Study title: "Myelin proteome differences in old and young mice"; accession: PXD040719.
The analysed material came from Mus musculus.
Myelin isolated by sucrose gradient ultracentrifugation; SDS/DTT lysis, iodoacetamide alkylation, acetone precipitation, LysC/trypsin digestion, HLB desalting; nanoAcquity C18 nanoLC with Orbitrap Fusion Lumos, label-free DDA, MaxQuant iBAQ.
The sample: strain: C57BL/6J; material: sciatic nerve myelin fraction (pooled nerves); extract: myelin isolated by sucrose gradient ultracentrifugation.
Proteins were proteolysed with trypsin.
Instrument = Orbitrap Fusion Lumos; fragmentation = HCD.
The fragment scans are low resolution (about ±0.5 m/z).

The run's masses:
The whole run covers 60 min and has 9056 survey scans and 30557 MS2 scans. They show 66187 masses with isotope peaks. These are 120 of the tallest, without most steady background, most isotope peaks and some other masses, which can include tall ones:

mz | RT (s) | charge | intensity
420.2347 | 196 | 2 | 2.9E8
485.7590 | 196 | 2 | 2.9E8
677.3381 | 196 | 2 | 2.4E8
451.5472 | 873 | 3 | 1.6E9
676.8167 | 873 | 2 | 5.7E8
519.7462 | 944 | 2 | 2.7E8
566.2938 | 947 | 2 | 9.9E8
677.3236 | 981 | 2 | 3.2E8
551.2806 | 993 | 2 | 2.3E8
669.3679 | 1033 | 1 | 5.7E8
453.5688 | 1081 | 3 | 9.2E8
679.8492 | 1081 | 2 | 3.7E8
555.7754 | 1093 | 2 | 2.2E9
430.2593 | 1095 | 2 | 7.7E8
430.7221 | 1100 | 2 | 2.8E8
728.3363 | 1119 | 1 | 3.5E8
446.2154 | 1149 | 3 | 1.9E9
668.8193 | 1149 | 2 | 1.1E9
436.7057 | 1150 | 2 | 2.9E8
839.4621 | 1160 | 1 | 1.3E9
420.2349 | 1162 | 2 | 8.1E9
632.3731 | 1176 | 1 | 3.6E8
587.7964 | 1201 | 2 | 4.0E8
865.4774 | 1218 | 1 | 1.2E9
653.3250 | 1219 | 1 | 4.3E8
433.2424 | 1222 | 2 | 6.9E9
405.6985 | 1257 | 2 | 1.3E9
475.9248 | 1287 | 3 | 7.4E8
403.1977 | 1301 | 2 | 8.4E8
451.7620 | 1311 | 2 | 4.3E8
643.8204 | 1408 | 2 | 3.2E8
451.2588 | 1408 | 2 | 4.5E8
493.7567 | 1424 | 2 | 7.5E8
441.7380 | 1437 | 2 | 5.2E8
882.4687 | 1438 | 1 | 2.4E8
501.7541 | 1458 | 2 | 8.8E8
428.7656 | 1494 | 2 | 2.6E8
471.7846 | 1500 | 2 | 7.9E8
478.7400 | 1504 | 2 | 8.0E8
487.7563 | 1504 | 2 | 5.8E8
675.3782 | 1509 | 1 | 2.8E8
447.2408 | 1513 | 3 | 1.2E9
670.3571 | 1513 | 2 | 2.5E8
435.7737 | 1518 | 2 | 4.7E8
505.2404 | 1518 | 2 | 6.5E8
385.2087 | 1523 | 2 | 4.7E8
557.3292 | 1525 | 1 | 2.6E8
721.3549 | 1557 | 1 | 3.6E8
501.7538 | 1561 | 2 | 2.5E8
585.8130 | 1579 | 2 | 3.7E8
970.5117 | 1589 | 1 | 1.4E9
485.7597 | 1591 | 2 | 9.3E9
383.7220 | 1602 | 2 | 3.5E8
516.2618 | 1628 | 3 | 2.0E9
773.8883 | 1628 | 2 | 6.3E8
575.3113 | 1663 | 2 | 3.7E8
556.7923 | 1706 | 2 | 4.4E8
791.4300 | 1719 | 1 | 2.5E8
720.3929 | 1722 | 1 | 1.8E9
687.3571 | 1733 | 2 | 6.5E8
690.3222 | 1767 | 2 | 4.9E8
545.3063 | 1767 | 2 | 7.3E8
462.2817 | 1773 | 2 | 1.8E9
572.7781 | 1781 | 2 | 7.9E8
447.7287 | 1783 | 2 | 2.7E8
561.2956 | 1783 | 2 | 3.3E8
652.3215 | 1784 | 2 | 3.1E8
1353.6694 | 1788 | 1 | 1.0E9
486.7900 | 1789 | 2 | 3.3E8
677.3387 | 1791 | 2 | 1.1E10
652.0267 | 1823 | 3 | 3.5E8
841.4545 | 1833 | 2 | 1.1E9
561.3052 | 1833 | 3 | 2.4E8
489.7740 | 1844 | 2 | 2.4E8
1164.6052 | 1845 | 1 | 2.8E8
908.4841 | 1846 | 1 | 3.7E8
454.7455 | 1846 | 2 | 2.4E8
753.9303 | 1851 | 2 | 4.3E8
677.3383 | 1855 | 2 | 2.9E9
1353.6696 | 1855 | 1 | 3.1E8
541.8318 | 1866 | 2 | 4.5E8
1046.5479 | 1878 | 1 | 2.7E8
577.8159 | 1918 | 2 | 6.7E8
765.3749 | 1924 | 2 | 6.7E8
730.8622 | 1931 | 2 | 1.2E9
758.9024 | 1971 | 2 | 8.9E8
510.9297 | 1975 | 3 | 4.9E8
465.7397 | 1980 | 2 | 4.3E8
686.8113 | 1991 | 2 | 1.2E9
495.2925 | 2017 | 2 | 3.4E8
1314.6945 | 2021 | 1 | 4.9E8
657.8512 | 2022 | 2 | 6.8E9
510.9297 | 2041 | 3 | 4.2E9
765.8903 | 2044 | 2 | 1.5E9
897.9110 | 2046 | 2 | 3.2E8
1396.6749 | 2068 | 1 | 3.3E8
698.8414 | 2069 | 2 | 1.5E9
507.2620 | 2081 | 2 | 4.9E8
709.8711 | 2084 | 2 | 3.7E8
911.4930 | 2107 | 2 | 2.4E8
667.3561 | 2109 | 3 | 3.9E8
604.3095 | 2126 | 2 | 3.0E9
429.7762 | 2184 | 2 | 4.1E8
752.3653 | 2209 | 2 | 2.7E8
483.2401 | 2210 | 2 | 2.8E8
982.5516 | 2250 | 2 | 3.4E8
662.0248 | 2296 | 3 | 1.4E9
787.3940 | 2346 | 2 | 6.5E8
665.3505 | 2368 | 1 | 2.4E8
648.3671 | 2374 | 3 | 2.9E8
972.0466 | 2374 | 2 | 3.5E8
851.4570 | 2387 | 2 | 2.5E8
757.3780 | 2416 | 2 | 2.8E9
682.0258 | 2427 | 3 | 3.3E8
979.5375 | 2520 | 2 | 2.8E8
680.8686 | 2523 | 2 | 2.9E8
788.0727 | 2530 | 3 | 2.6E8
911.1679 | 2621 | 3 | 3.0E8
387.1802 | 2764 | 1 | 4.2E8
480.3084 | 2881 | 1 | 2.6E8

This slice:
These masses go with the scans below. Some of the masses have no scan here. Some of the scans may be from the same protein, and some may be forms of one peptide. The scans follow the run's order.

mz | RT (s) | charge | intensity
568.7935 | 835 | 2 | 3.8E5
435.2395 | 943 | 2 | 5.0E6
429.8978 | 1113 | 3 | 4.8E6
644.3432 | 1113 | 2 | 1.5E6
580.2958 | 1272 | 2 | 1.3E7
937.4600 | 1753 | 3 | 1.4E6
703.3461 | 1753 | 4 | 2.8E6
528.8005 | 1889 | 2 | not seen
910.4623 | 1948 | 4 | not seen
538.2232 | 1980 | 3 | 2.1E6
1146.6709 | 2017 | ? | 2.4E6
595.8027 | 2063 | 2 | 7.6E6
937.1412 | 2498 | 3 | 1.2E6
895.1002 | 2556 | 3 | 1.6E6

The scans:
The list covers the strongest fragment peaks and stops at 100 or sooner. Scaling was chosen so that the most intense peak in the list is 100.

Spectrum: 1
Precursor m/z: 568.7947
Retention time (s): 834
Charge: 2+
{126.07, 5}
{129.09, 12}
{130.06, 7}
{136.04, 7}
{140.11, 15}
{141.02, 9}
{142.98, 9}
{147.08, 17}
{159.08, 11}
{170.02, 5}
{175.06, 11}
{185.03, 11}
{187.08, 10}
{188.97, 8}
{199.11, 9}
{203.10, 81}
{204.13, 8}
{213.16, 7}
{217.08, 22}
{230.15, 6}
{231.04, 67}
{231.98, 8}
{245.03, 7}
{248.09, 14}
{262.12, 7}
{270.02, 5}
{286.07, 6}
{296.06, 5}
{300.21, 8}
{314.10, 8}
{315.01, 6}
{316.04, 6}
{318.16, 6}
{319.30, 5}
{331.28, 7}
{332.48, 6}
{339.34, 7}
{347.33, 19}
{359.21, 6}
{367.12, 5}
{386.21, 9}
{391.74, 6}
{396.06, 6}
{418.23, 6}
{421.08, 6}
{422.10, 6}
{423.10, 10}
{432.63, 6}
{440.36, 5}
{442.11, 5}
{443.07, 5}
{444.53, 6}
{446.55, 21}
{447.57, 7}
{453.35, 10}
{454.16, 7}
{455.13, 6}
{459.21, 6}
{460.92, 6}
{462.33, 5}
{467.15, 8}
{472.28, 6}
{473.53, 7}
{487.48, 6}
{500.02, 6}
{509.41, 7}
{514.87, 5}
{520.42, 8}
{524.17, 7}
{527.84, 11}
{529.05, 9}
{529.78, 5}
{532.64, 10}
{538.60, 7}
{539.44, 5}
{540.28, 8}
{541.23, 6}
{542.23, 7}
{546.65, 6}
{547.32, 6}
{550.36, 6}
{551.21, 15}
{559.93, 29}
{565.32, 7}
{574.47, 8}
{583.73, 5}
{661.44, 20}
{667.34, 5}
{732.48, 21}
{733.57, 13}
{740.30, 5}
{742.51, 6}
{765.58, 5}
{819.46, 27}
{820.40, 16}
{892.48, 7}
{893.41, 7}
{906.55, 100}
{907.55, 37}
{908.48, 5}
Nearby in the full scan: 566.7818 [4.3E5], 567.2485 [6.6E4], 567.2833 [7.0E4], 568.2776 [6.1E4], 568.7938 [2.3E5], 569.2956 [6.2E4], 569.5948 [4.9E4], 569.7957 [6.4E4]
Peak assignments: y_1 +K = 147.08; y_2 +T = 248.09; y_3 +V = 347.33; y_4 +V = 446.55; y_5 +Q = 574.47; y_6 +S = 661.44; y_7 +A = 732.48; y_8 +S = 819.46; y_9 +S = 906.55; b_2 +TE = 231.04; b_3 +S = 318.16; y_1-H2O = 129.09; y_2-H2O = 230.15; b_2-H2O = 213.16; b_3-H2O = 300.21; a_2 = 203.10; parent-H2O++ = 559.93; y_4 iso1 = 447.57; y_7 iso1 = 733.57; y_8 iso1 = 820.40; y_9 iso1 = 907.55
Proposed sequence: TESSASQVVTK
P(correct): 99%
Source protein: Erythrocyte membrane protein band 4.1 like 3 (Epb41l3, A0A5F8MPE1)

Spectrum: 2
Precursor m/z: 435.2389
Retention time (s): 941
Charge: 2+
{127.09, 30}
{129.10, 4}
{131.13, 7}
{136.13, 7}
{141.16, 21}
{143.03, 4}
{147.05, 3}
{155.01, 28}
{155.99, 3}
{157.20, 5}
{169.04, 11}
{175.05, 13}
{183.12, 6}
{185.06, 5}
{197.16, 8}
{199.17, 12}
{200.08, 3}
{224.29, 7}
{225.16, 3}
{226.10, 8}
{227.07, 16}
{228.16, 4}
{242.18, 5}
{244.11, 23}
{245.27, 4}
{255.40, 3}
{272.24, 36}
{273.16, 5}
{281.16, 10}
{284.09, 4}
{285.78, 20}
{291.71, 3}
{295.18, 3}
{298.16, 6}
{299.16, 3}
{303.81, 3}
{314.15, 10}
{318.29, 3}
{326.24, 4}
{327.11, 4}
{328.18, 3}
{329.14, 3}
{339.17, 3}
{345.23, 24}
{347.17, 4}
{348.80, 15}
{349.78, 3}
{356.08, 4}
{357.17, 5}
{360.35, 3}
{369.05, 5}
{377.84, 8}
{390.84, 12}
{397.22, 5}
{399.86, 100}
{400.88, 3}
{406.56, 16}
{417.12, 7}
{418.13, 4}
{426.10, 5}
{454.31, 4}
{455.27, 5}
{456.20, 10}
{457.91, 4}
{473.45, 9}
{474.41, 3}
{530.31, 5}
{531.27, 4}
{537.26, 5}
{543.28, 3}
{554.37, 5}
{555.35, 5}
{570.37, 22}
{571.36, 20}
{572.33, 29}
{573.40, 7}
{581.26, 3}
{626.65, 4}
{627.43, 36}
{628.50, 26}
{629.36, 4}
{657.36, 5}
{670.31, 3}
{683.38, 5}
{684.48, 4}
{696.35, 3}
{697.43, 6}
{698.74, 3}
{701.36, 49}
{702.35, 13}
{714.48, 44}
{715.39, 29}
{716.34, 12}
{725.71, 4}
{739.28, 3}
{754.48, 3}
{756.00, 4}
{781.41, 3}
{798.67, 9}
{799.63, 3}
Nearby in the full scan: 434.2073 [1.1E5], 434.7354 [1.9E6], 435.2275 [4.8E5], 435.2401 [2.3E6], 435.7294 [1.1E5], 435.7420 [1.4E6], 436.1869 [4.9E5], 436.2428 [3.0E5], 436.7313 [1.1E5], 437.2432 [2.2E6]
Peak assignments: y_1 +K = 147.05; y_2 +P = 244.11; y_3 +T = 345.23; y_5 +VQ = 572.33; y_6 +E = 701.36; y_7++ +P = 399.86; b_2 +AP = 169.04; b_3 +E = 298.16; b_4 +V = 397.22; y_1-H2O = 129.10; y_2-H2O = 226.10; y_2-NH3 = 227.07; y_4-H2O = 455.27; y_4-NH3 = 456.20; y_6-H2O = 683.38; y_7-NH3 = 781.41; a_2 = 141.16; y_5 iso1 = 573.40; y_6 iso1 = 702.35
Proposed sequence: APEVQTPK
P(correct): 99%
Source protein: Erythrocyte membrane protein band 4.1 like 3 (Epb41l3, A0A5F8MPE1)

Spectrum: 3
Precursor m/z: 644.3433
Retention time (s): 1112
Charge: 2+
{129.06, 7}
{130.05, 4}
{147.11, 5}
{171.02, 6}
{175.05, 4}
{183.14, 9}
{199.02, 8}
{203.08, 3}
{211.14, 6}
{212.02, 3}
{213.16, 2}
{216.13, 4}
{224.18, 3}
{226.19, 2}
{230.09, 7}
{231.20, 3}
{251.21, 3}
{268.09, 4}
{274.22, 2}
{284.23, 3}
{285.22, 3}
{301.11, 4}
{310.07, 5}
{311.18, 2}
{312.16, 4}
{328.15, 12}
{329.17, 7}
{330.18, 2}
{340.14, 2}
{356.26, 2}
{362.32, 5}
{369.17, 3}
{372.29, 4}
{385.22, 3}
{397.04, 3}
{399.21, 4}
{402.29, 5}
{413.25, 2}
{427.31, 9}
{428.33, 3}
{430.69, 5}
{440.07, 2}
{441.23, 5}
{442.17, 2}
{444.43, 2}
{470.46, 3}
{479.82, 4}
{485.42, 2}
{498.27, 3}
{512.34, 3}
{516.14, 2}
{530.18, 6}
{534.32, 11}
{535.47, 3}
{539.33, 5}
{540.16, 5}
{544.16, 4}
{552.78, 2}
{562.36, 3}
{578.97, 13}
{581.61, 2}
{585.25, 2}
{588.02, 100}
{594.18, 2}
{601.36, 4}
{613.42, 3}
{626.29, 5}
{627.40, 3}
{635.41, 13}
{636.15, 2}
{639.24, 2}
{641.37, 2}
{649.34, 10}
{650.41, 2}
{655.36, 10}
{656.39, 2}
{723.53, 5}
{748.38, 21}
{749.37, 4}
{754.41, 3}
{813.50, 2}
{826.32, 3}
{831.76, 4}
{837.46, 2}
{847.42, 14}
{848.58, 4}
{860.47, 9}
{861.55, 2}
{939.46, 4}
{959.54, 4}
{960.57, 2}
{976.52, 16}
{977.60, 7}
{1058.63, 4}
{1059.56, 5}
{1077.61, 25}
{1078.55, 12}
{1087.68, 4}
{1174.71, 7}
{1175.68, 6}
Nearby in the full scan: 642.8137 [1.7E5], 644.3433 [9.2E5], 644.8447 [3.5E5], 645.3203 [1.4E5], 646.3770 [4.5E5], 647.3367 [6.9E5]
Peak assignments: y_1 +K = 147.11; y_3 +SK = 362.32; y_5 +GD = 534.32; y_6 +D = 649.34; y_7 +V = 748.38; y_8 +V = 847.42; y_9 +E = 976.52; y_10 +T = 1077.61; y_11 +P = 1174.71; y_11++ = 588.02; b_2 +IP = 211.14; b_3 +T = 312.16; b_4 +E = 441.23; b_7 +VVD = 754.41; y_9-NH3 = 959.54; y_10-H2O = 1059.56; y_11-H2O++ = 578.97; a_2 = 183.14; a_3 = 284.23; a_4 = 413.25; a_5 = 512.34; parent-H2O++ = 635.41; b_4 iso1 = 442.17; y_5 iso1 = 535.47; y_6 iso1 = 650.41; y_7 iso1 = 749.37; y_8 iso1 = 848.58; y_9-NH3 iso1 = 960.57; y_9 iso1 = 977.60; y_10 iso1 = 1078.55; y_11 iso1 = 1175.68
Proposed sequence: IPTEVVDGDSKK
P(correct): 99%
Source protein: Erythrocyte membrane protein band 4.1 like 3 (Epb41l3, A0A5F8MPE1)

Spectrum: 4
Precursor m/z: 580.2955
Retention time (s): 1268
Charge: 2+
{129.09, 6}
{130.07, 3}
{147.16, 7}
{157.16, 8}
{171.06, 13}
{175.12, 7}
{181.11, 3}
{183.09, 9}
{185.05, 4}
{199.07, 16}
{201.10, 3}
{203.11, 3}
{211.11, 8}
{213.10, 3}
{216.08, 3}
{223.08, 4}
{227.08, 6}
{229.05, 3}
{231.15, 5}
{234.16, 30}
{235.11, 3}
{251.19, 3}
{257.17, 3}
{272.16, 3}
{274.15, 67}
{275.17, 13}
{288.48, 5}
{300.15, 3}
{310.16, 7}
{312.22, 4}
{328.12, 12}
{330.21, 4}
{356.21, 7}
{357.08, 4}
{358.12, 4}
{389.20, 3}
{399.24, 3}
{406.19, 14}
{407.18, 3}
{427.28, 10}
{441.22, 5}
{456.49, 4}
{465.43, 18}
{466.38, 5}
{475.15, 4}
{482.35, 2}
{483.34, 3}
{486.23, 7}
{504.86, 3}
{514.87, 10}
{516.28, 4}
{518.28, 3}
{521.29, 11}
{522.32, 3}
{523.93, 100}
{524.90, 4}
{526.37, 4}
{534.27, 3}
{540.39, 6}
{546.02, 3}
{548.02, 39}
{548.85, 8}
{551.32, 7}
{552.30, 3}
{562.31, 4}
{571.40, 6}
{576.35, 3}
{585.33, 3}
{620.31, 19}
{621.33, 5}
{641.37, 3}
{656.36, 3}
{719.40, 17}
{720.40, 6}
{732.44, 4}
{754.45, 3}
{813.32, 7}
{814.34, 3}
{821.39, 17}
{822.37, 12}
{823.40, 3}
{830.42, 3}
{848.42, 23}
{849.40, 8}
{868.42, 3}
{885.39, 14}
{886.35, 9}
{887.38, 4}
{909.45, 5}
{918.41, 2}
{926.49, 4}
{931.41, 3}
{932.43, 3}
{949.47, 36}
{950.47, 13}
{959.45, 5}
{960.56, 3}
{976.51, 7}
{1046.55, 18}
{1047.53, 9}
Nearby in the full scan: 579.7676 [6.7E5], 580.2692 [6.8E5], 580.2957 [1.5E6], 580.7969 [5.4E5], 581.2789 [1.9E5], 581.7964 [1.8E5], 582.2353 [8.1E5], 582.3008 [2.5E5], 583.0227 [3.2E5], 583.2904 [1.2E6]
Compared with scan 3, the neutral mass is about 128.10 Da lighter. Shared peaks include that scan's b_2, b_3, b_4, b_7 and y_1. Shifted by that mass: scan 3's y_3 to 234.16 (y_2 here), y_5 to 406.19 (y_4 here), y_6 to 521.29 (y_5 here), y_7 to 620.31 (y_6 here), y_8 to 719.40 (y_7 here).
Peak assignments: y_1 +K = 147.16; y_2 +S = 234.16; y_4 +GD = 406.19; y_5 +D = 521.29; y_6 +V = 620.31; y_7 +V = 719.40; y_8 +E = 848.42; y_9 +T = 949.47; y_10 +P = 1046.55; y_10++ = 523.93; b_2 +IP = 211.11; b_3 +T = 312.22; b_4 +E = 441.22; b_5 +V = 540.39; b_7 +VD = 754.45; b_9 +GD = 926.49; y_1-H2O = 129.09; y_4-NH3 = 389.20; y_8-H2O = 830.42; y_9-H2O = 931.41; y_9-NH3 = 932.43; y_10-H2O++ = 514.87; a_2 = 183.09; y_4 iso1 = 407.18; y_7 iso1 = 720.40; y_8 iso1 = 849.40; y_9 iso1 = 950.47; y_10 iso1 = 1047.53
Proposed sequence: IPTEVVDGDSK
P(correct): 99%
Source protein: Erythrocyte membrane protein band 4.1 like 3 (Epb41l3, A0A5F8MPE1)

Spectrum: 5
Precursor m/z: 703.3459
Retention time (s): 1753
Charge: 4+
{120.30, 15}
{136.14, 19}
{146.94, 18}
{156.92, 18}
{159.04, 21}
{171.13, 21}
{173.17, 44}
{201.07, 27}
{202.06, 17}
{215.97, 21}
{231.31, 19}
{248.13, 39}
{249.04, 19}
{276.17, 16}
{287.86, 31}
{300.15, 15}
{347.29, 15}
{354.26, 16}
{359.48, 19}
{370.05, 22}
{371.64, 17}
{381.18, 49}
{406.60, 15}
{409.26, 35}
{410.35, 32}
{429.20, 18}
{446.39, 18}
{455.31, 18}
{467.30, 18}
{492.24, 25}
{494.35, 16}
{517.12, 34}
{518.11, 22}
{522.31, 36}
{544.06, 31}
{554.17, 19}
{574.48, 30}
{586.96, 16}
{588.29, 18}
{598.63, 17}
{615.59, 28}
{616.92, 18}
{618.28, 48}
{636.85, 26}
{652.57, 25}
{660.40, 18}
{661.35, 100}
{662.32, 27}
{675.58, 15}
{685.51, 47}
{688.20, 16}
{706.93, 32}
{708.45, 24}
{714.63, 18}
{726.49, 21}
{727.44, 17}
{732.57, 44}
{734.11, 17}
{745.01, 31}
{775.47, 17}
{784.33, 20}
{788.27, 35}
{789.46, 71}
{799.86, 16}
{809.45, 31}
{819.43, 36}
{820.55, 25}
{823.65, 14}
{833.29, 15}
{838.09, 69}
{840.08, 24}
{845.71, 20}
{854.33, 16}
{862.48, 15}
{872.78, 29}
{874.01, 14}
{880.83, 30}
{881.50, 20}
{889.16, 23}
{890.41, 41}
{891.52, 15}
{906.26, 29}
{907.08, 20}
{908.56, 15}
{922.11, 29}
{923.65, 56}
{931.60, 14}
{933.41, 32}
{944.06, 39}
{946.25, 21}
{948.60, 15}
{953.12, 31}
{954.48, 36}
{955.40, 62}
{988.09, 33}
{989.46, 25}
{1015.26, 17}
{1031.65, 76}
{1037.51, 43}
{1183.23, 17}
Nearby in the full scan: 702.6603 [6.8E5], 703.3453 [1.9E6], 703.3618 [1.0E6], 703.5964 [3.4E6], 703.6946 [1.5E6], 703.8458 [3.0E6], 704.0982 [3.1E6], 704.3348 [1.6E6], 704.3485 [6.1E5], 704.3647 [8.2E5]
Relative to scan 1, the neutral mass is about 1673.78 Da heavier. Shared peaks include scan 1's y_2, y_3, y_4, y_5, y_6, y_7 and y_8.
Peak assignments: y_2 +TK = 248.13; y_3 +V = 347.29; y_4 +V = 446.39; y_5 +Q = 574.48; y_5++ = 287.86; y_6 +S = 661.35; y_7 +A = 732.57; y_8 +S = 819.43; y_12++ = 618.28; y_17++ = 890.41; b_4 = 517.12; b_8 = 933.41; b_8++ = 467.30; b_13++ = 706.93; b_14++ +Y = 788.27; b_15++ +V = 838.09; b_17++ +TE = 953.12; b_22++ = 1183.23; b_17-H2O++ = 944.06; y_16++ or y_24+++ = 854.33; y_6 iso1 = 662.32
Proposed sequence: YSHEPAFTVATAHYVTESSASQVVTK
P(correct): 99%
Source protein: Erythrocyte membrane protein band 4.1 like 3 (Epb41l3, A0A5F8MPE1)

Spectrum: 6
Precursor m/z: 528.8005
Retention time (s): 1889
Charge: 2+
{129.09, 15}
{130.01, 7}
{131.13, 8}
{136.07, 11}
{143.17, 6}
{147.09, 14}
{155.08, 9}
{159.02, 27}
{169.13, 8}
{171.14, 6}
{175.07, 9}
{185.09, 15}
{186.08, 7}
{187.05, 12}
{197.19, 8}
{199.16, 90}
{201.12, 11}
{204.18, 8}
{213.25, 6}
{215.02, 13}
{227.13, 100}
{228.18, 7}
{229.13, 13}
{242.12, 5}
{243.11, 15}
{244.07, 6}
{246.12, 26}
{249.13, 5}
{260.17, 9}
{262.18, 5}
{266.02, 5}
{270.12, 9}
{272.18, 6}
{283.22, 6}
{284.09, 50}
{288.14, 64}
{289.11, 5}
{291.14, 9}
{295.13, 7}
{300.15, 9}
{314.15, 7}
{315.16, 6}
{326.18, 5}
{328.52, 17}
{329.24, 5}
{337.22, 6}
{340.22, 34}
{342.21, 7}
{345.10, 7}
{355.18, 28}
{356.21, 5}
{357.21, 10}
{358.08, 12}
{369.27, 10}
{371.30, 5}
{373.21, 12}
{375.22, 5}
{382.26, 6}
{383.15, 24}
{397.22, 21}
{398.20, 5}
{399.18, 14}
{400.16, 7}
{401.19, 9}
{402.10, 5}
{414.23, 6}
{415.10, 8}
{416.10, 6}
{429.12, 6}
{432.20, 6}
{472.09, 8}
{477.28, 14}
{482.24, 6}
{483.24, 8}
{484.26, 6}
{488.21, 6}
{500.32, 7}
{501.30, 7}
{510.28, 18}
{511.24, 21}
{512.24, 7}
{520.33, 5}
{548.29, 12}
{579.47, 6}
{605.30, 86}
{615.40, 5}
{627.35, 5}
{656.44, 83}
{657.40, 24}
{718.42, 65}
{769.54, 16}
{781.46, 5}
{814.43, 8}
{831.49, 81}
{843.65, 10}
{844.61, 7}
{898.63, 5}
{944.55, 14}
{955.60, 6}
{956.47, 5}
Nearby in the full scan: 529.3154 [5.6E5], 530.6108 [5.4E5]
Peak assignments: y_1 +K = 147.09; y_6 = 656.44; y_7 +I = 769.54; y_8 +E = 898.63; y_9 +G = 955.60; b_2 +TG = 159.02; b_3 +E = 288.14; b_4 +I = 401.19; y_1-H2O = 129.09; b_3-H2O = 270.12; b_4-H2O = 383.15; a_2 = 131.13; y_2 or a_3 = 260.17; y_3 or a_4 = 373.21; y_6 iso1 = 657.40
Proposed sequence: TGEIPADLLK
P(correct): 99%
Source protein: Erythrocyte membrane protein band 4.1 like 3 (Epb41l3, A0A5F8MPE1)

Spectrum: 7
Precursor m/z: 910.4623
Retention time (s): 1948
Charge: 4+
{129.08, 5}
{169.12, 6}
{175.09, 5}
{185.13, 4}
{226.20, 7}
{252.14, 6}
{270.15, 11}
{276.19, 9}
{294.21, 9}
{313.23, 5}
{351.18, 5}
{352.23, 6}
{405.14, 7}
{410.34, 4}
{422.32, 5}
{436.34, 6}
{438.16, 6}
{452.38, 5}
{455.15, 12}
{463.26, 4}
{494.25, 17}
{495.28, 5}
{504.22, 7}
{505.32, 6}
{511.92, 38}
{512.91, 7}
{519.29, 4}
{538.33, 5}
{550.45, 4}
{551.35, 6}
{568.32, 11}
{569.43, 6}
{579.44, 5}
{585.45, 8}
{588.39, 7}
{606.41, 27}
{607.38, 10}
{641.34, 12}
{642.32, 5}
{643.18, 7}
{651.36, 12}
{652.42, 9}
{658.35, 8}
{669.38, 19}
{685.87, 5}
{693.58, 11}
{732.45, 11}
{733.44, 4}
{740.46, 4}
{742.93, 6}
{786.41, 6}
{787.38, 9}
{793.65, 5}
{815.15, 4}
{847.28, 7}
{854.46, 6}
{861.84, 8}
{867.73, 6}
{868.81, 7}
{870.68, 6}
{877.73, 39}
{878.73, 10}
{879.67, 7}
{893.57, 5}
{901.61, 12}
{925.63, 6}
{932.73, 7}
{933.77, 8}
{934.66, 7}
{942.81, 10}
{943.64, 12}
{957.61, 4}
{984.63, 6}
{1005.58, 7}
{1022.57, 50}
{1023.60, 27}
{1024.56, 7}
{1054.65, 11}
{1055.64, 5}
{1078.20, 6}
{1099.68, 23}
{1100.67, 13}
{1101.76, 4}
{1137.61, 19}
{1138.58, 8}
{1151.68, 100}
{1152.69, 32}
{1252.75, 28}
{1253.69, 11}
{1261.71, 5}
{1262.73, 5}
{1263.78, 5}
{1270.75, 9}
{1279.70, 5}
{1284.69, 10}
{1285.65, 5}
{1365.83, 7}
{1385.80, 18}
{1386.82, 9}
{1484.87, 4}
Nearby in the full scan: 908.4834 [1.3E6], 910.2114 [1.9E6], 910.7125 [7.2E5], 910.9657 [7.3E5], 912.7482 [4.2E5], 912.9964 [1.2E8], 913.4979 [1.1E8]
Peak assignments: y_1 +R = 175.09; y_2 +T = 276.19; y_4 +VE = 504.22; y_5 +H = 641.34; y_6 +V = 740.46; y_7 +N = 854.46; y_8 +A = 925.63; y_8++ = 463.26; y_9 +P = 1022.57; y_9++ = 511.92; y_10 +D = 1137.61; y_11 +F = 1284.69; y_12 +T = 1385.80; y_12++ = 693.58; y_16++ = 877.73; y_33+++ = 1151.68; b_2 +SP = 185.13; b_3 +K = 313.23; b_4 +P = 410.34; b_6 +PV = 606.41; b_7++ +P = 352.23; b_9++ +PA = 436.34; b_10 +L = 984.63; b_11 +D = 1099.68; b_11++ = 550.45; b_14++ +PSS = 685.87; b_6-H2O = 588.39; b_6 iso1 = 607.38; y_5 iso1 = 642.32; y_9 iso1 = 1023.60; b_11 iso1 = 1100.67; y_10 iso1 = 1138.58; y_11 iso1 = 1285.65; y_12 iso1 = 1386.82
Proposed sequence: SPKPPVPPALDPSSNGSQQPATVTFDPANVHVETR via the M+1 peak
P(correct): 85%
Could also be: SPKPPVPPALDPSSN(deam)GSQQPATVTFDPANVHVETR, 15%
A deamidated peptide is hard to tell from a heavier isotope of the unmodified one.
Source protein: Noncompact myelin-associated protein (Ncmap, Q99JS0)

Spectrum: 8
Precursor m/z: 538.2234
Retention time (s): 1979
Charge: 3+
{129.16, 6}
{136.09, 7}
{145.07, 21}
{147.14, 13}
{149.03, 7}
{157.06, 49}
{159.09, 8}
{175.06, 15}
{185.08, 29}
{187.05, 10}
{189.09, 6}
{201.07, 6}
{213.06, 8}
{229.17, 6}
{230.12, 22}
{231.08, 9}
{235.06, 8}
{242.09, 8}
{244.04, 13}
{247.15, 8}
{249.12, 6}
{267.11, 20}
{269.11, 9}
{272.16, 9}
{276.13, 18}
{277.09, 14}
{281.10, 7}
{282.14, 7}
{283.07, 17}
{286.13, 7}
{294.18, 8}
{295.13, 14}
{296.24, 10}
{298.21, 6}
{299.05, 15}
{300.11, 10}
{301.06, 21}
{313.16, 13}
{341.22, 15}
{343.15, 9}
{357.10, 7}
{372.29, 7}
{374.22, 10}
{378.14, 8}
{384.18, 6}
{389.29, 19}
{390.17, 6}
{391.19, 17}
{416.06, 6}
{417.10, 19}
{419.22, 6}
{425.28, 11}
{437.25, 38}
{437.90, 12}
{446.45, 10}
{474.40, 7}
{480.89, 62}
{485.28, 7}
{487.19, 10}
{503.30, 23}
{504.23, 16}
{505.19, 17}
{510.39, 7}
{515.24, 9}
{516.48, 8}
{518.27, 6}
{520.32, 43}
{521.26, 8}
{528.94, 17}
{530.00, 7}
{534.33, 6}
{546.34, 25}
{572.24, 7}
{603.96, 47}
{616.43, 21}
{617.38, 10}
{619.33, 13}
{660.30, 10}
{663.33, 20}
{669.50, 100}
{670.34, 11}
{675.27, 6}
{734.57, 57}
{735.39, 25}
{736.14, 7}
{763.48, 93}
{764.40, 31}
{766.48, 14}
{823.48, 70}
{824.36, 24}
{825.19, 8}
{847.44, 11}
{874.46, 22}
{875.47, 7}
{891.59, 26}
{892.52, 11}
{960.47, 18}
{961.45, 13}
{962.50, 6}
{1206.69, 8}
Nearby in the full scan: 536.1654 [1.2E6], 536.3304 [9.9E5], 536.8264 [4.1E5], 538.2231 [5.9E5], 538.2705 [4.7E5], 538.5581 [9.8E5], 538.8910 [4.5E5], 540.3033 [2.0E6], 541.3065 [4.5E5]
Peak assignments: y_1 +R = 175.06; y_3 +LT = 389.29; y_5 +DD = 619.33; y_6 +F = 766.48; y_7 +G = 823.48; y_8 +H = 960.47; y_8++ = 480.89; y_10 +DM = 1206.69; y_10++ = 603.96; y_12++ +MM = 734.57; y_13++ +G = 763.48; b_2 +SG = 145.07; b_8 = 847.44; y_1-H2O = 157.06; y_3-NH3 = 372.29; y_4-NH3 = 487.19; y_2 or b_3 = 276.13; y_9++ or b_10-H2O++ = 546.34; b_12-H2O++ or y_11-H2O++ = 660.30; y_11++ or b_12++ = 669.50; y_3 iso1 = 390.17; y_7 iso1 = 824.36; y_8 iso1 = 961.45
Proposed sequence: SGMMDMHGFDDLTR
P(correct): 99%
Source protein: Erythrocyte membrane protein band 4.1 like 3 (Epb41l3, A0A5F8MPE1)

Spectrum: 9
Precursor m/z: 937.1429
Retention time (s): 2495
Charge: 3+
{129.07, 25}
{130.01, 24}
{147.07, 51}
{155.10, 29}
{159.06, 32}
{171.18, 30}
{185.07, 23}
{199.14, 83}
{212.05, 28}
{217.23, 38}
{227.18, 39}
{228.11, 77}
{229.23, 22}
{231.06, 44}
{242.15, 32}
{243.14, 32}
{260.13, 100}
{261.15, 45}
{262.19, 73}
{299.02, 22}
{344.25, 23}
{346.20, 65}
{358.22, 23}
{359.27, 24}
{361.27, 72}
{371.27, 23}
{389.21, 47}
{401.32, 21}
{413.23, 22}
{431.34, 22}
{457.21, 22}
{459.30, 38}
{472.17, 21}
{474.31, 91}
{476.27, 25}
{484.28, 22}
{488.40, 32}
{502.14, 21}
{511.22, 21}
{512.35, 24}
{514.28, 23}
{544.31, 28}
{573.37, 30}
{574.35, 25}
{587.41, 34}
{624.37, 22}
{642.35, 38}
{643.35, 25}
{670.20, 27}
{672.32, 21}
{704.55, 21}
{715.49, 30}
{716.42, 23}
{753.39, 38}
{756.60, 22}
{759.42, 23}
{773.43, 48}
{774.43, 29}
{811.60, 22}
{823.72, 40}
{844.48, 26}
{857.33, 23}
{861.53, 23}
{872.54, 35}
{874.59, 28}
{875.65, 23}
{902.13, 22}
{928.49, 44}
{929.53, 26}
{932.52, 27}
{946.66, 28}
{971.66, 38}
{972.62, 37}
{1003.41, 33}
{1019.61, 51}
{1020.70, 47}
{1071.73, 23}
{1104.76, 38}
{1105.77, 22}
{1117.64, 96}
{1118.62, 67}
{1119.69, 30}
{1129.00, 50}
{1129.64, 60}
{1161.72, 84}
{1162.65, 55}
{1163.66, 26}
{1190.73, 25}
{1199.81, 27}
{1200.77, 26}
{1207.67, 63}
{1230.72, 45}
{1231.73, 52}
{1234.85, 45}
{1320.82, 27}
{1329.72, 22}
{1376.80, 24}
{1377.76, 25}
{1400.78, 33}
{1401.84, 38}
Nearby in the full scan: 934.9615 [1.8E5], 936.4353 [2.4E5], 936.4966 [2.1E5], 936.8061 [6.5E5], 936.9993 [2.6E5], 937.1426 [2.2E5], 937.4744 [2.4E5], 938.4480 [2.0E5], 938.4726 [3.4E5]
Peak assignments: y_1 +K = 147.07; y_2 +D = 262.19; y_3 +V = 361.27; y_4 +I = 474.31; y_5 +V = 573.37; y_6 +W = 759.42; y_7 +D = 874.59; y_8 +E = 1003.41; y_9 +T = 1104.76; y_10 +G = 1161.72; y_12 +SQ = 1376.80; y_13++ +E = 753.39; b_2 +VV = 199.14; b_3 +F = 346.20; b_4 +L = 459.30; b_5 +Q = 587.41; b_6 +Q = 715.49; b_9 +GSS = 946.66; b_11 +PF = 1190.73; b_9-H2O = 928.49; a_2 = 171.18; a_4 = 431.34; immonium W = 159.06; y_9 iso1 = 1105.77; y_10 iso1 = 1162.65; y_12 iso1 = 1377.76
Proposed sequence: VVFLQQGSSPFLESQGTEDWVIVDK via the M+1 peak
P(correct): 99%
Source protein: Erythrocyte membrane protein band 4.1 like 3 (Epb41l3, A0A5F8MPE1)

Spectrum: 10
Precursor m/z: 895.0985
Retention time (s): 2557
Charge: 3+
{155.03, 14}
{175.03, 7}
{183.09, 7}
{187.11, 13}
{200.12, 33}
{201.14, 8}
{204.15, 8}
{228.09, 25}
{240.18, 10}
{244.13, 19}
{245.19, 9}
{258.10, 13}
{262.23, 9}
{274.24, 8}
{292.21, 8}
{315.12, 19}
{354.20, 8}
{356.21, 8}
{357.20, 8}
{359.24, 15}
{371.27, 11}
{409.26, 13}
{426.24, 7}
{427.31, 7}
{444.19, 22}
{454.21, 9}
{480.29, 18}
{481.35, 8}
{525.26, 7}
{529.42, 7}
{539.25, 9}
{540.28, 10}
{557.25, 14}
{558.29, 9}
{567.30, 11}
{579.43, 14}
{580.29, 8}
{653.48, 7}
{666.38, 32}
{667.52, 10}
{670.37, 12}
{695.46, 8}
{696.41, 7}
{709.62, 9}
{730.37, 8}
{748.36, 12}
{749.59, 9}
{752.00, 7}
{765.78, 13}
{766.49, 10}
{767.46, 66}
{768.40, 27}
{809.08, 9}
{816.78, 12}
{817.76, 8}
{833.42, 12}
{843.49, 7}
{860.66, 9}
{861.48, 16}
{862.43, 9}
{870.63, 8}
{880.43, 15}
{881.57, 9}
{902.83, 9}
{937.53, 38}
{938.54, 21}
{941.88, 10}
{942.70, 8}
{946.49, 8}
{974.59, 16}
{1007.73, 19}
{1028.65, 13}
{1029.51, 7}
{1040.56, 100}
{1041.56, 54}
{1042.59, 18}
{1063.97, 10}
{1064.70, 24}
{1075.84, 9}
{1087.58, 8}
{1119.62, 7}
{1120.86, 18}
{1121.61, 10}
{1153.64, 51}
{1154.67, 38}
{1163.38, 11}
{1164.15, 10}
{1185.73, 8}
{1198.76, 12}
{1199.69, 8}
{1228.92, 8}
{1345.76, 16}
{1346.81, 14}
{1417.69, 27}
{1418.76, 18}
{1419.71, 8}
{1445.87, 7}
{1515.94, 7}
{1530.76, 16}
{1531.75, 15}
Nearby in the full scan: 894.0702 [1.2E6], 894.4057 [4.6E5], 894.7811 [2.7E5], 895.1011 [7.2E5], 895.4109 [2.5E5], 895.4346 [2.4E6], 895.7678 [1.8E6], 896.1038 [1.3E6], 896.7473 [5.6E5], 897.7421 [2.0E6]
Peak assignments: y_1 +R = 175.03; y_2 +S = 262.23; y_3 +F = 409.26; y_4 +A = 480.29; y_5 +V = 579.43; y_6 +S = 666.38; y_7 +T = 767.46; y_8 +I = 880.43; y_9 +G = 937.53; y_10 +C = 1040.56; y_11 +I = 1153.64; y_14++ +DNI = 748.36; y_16++ +SH = 860.66; y_17++ +Y = 941.88; y_18++ +M = 1007.73; y_19++ +L = 1063.97; y_20++ +L = 1120.86; y_22+++ +QE = 833.42; b_2 +AD = 187.11; b_3 +Q = 315.12; b_4 +E = 444.19; b_5 +L = 557.25; b_6 +L = 670.37; b_12 = 1417.69; b_12++ = 709.62; b_13 +I = 1530.76; b_13++ = 765.78; y_2-H2O = 244.13; b_4-H2O = 426.24; b_5-H2O = 539.25; b_5-NH3 = 540.28; b_6-NH3 = 653.48; b_8-H2O = 946.49; y_6 iso1 = 667.52; y_7 iso1 = 768.40; y_8 iso1 = 881.57; y_9 iso1 = 938.54; y_10 iso1 = 1041.56; y_11 iso1 = 1154.67; b_12 iso1 = 1418.76; b_13 iso1 = 1531.75
Proposed sequence: ADQELLMYSHDNIICGITSVAFSR
P(correct): 99%
Source protein: Guanine nucleotide-binding protein G(I)/G(S)/G(T) subunit beta-2 (Gnb2, P62880)

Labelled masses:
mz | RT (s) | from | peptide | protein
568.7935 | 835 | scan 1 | TESSASQVVTK | Epb41l3
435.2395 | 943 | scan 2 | APEVQTPK | Epb41l3
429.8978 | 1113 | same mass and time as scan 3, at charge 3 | IPTEVVDGDSKK | Epb41l3
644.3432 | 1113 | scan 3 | IPTEVVDGDSKK | Epb41l3
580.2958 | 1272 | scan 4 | IPTEVVDGDSK | Epb41l3
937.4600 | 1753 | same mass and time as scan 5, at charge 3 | YSHEPAFTVATAHYVTESSASQVVTK | Epb41l3
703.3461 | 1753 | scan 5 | YSHEPAFTVATAHYVTESSASQVVTK | Epb41l3
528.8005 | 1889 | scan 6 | TGEIPADLLK | Epb41l3
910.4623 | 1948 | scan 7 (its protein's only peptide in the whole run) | SPKPPVPPALDPSSNGSQQPATVTFDPANVHVETR via the M+1 peak | Ncmap (rests on one peptide)
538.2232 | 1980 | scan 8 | SGMMDMHGFDDLTR | Epb41l3
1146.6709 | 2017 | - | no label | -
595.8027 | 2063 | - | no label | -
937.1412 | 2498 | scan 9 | VVFLQQGSSPFLESQGTEDWVIVDK via the M+1 peak | Epb41l3
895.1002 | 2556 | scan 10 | ADQELLMYSHDNIICGITSVAFSR | Gnb2

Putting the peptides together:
- Scans 1, 2, 3, 4, 5, 6, 8 and 9: 8 peptides of Erythrocyte membrane protein band 4.1 like 3 (Epb41l3, A0A5F8MPE1). These scans cover residues 491-527, 540-563, 645-652 and 722-747 of its 1052 residues.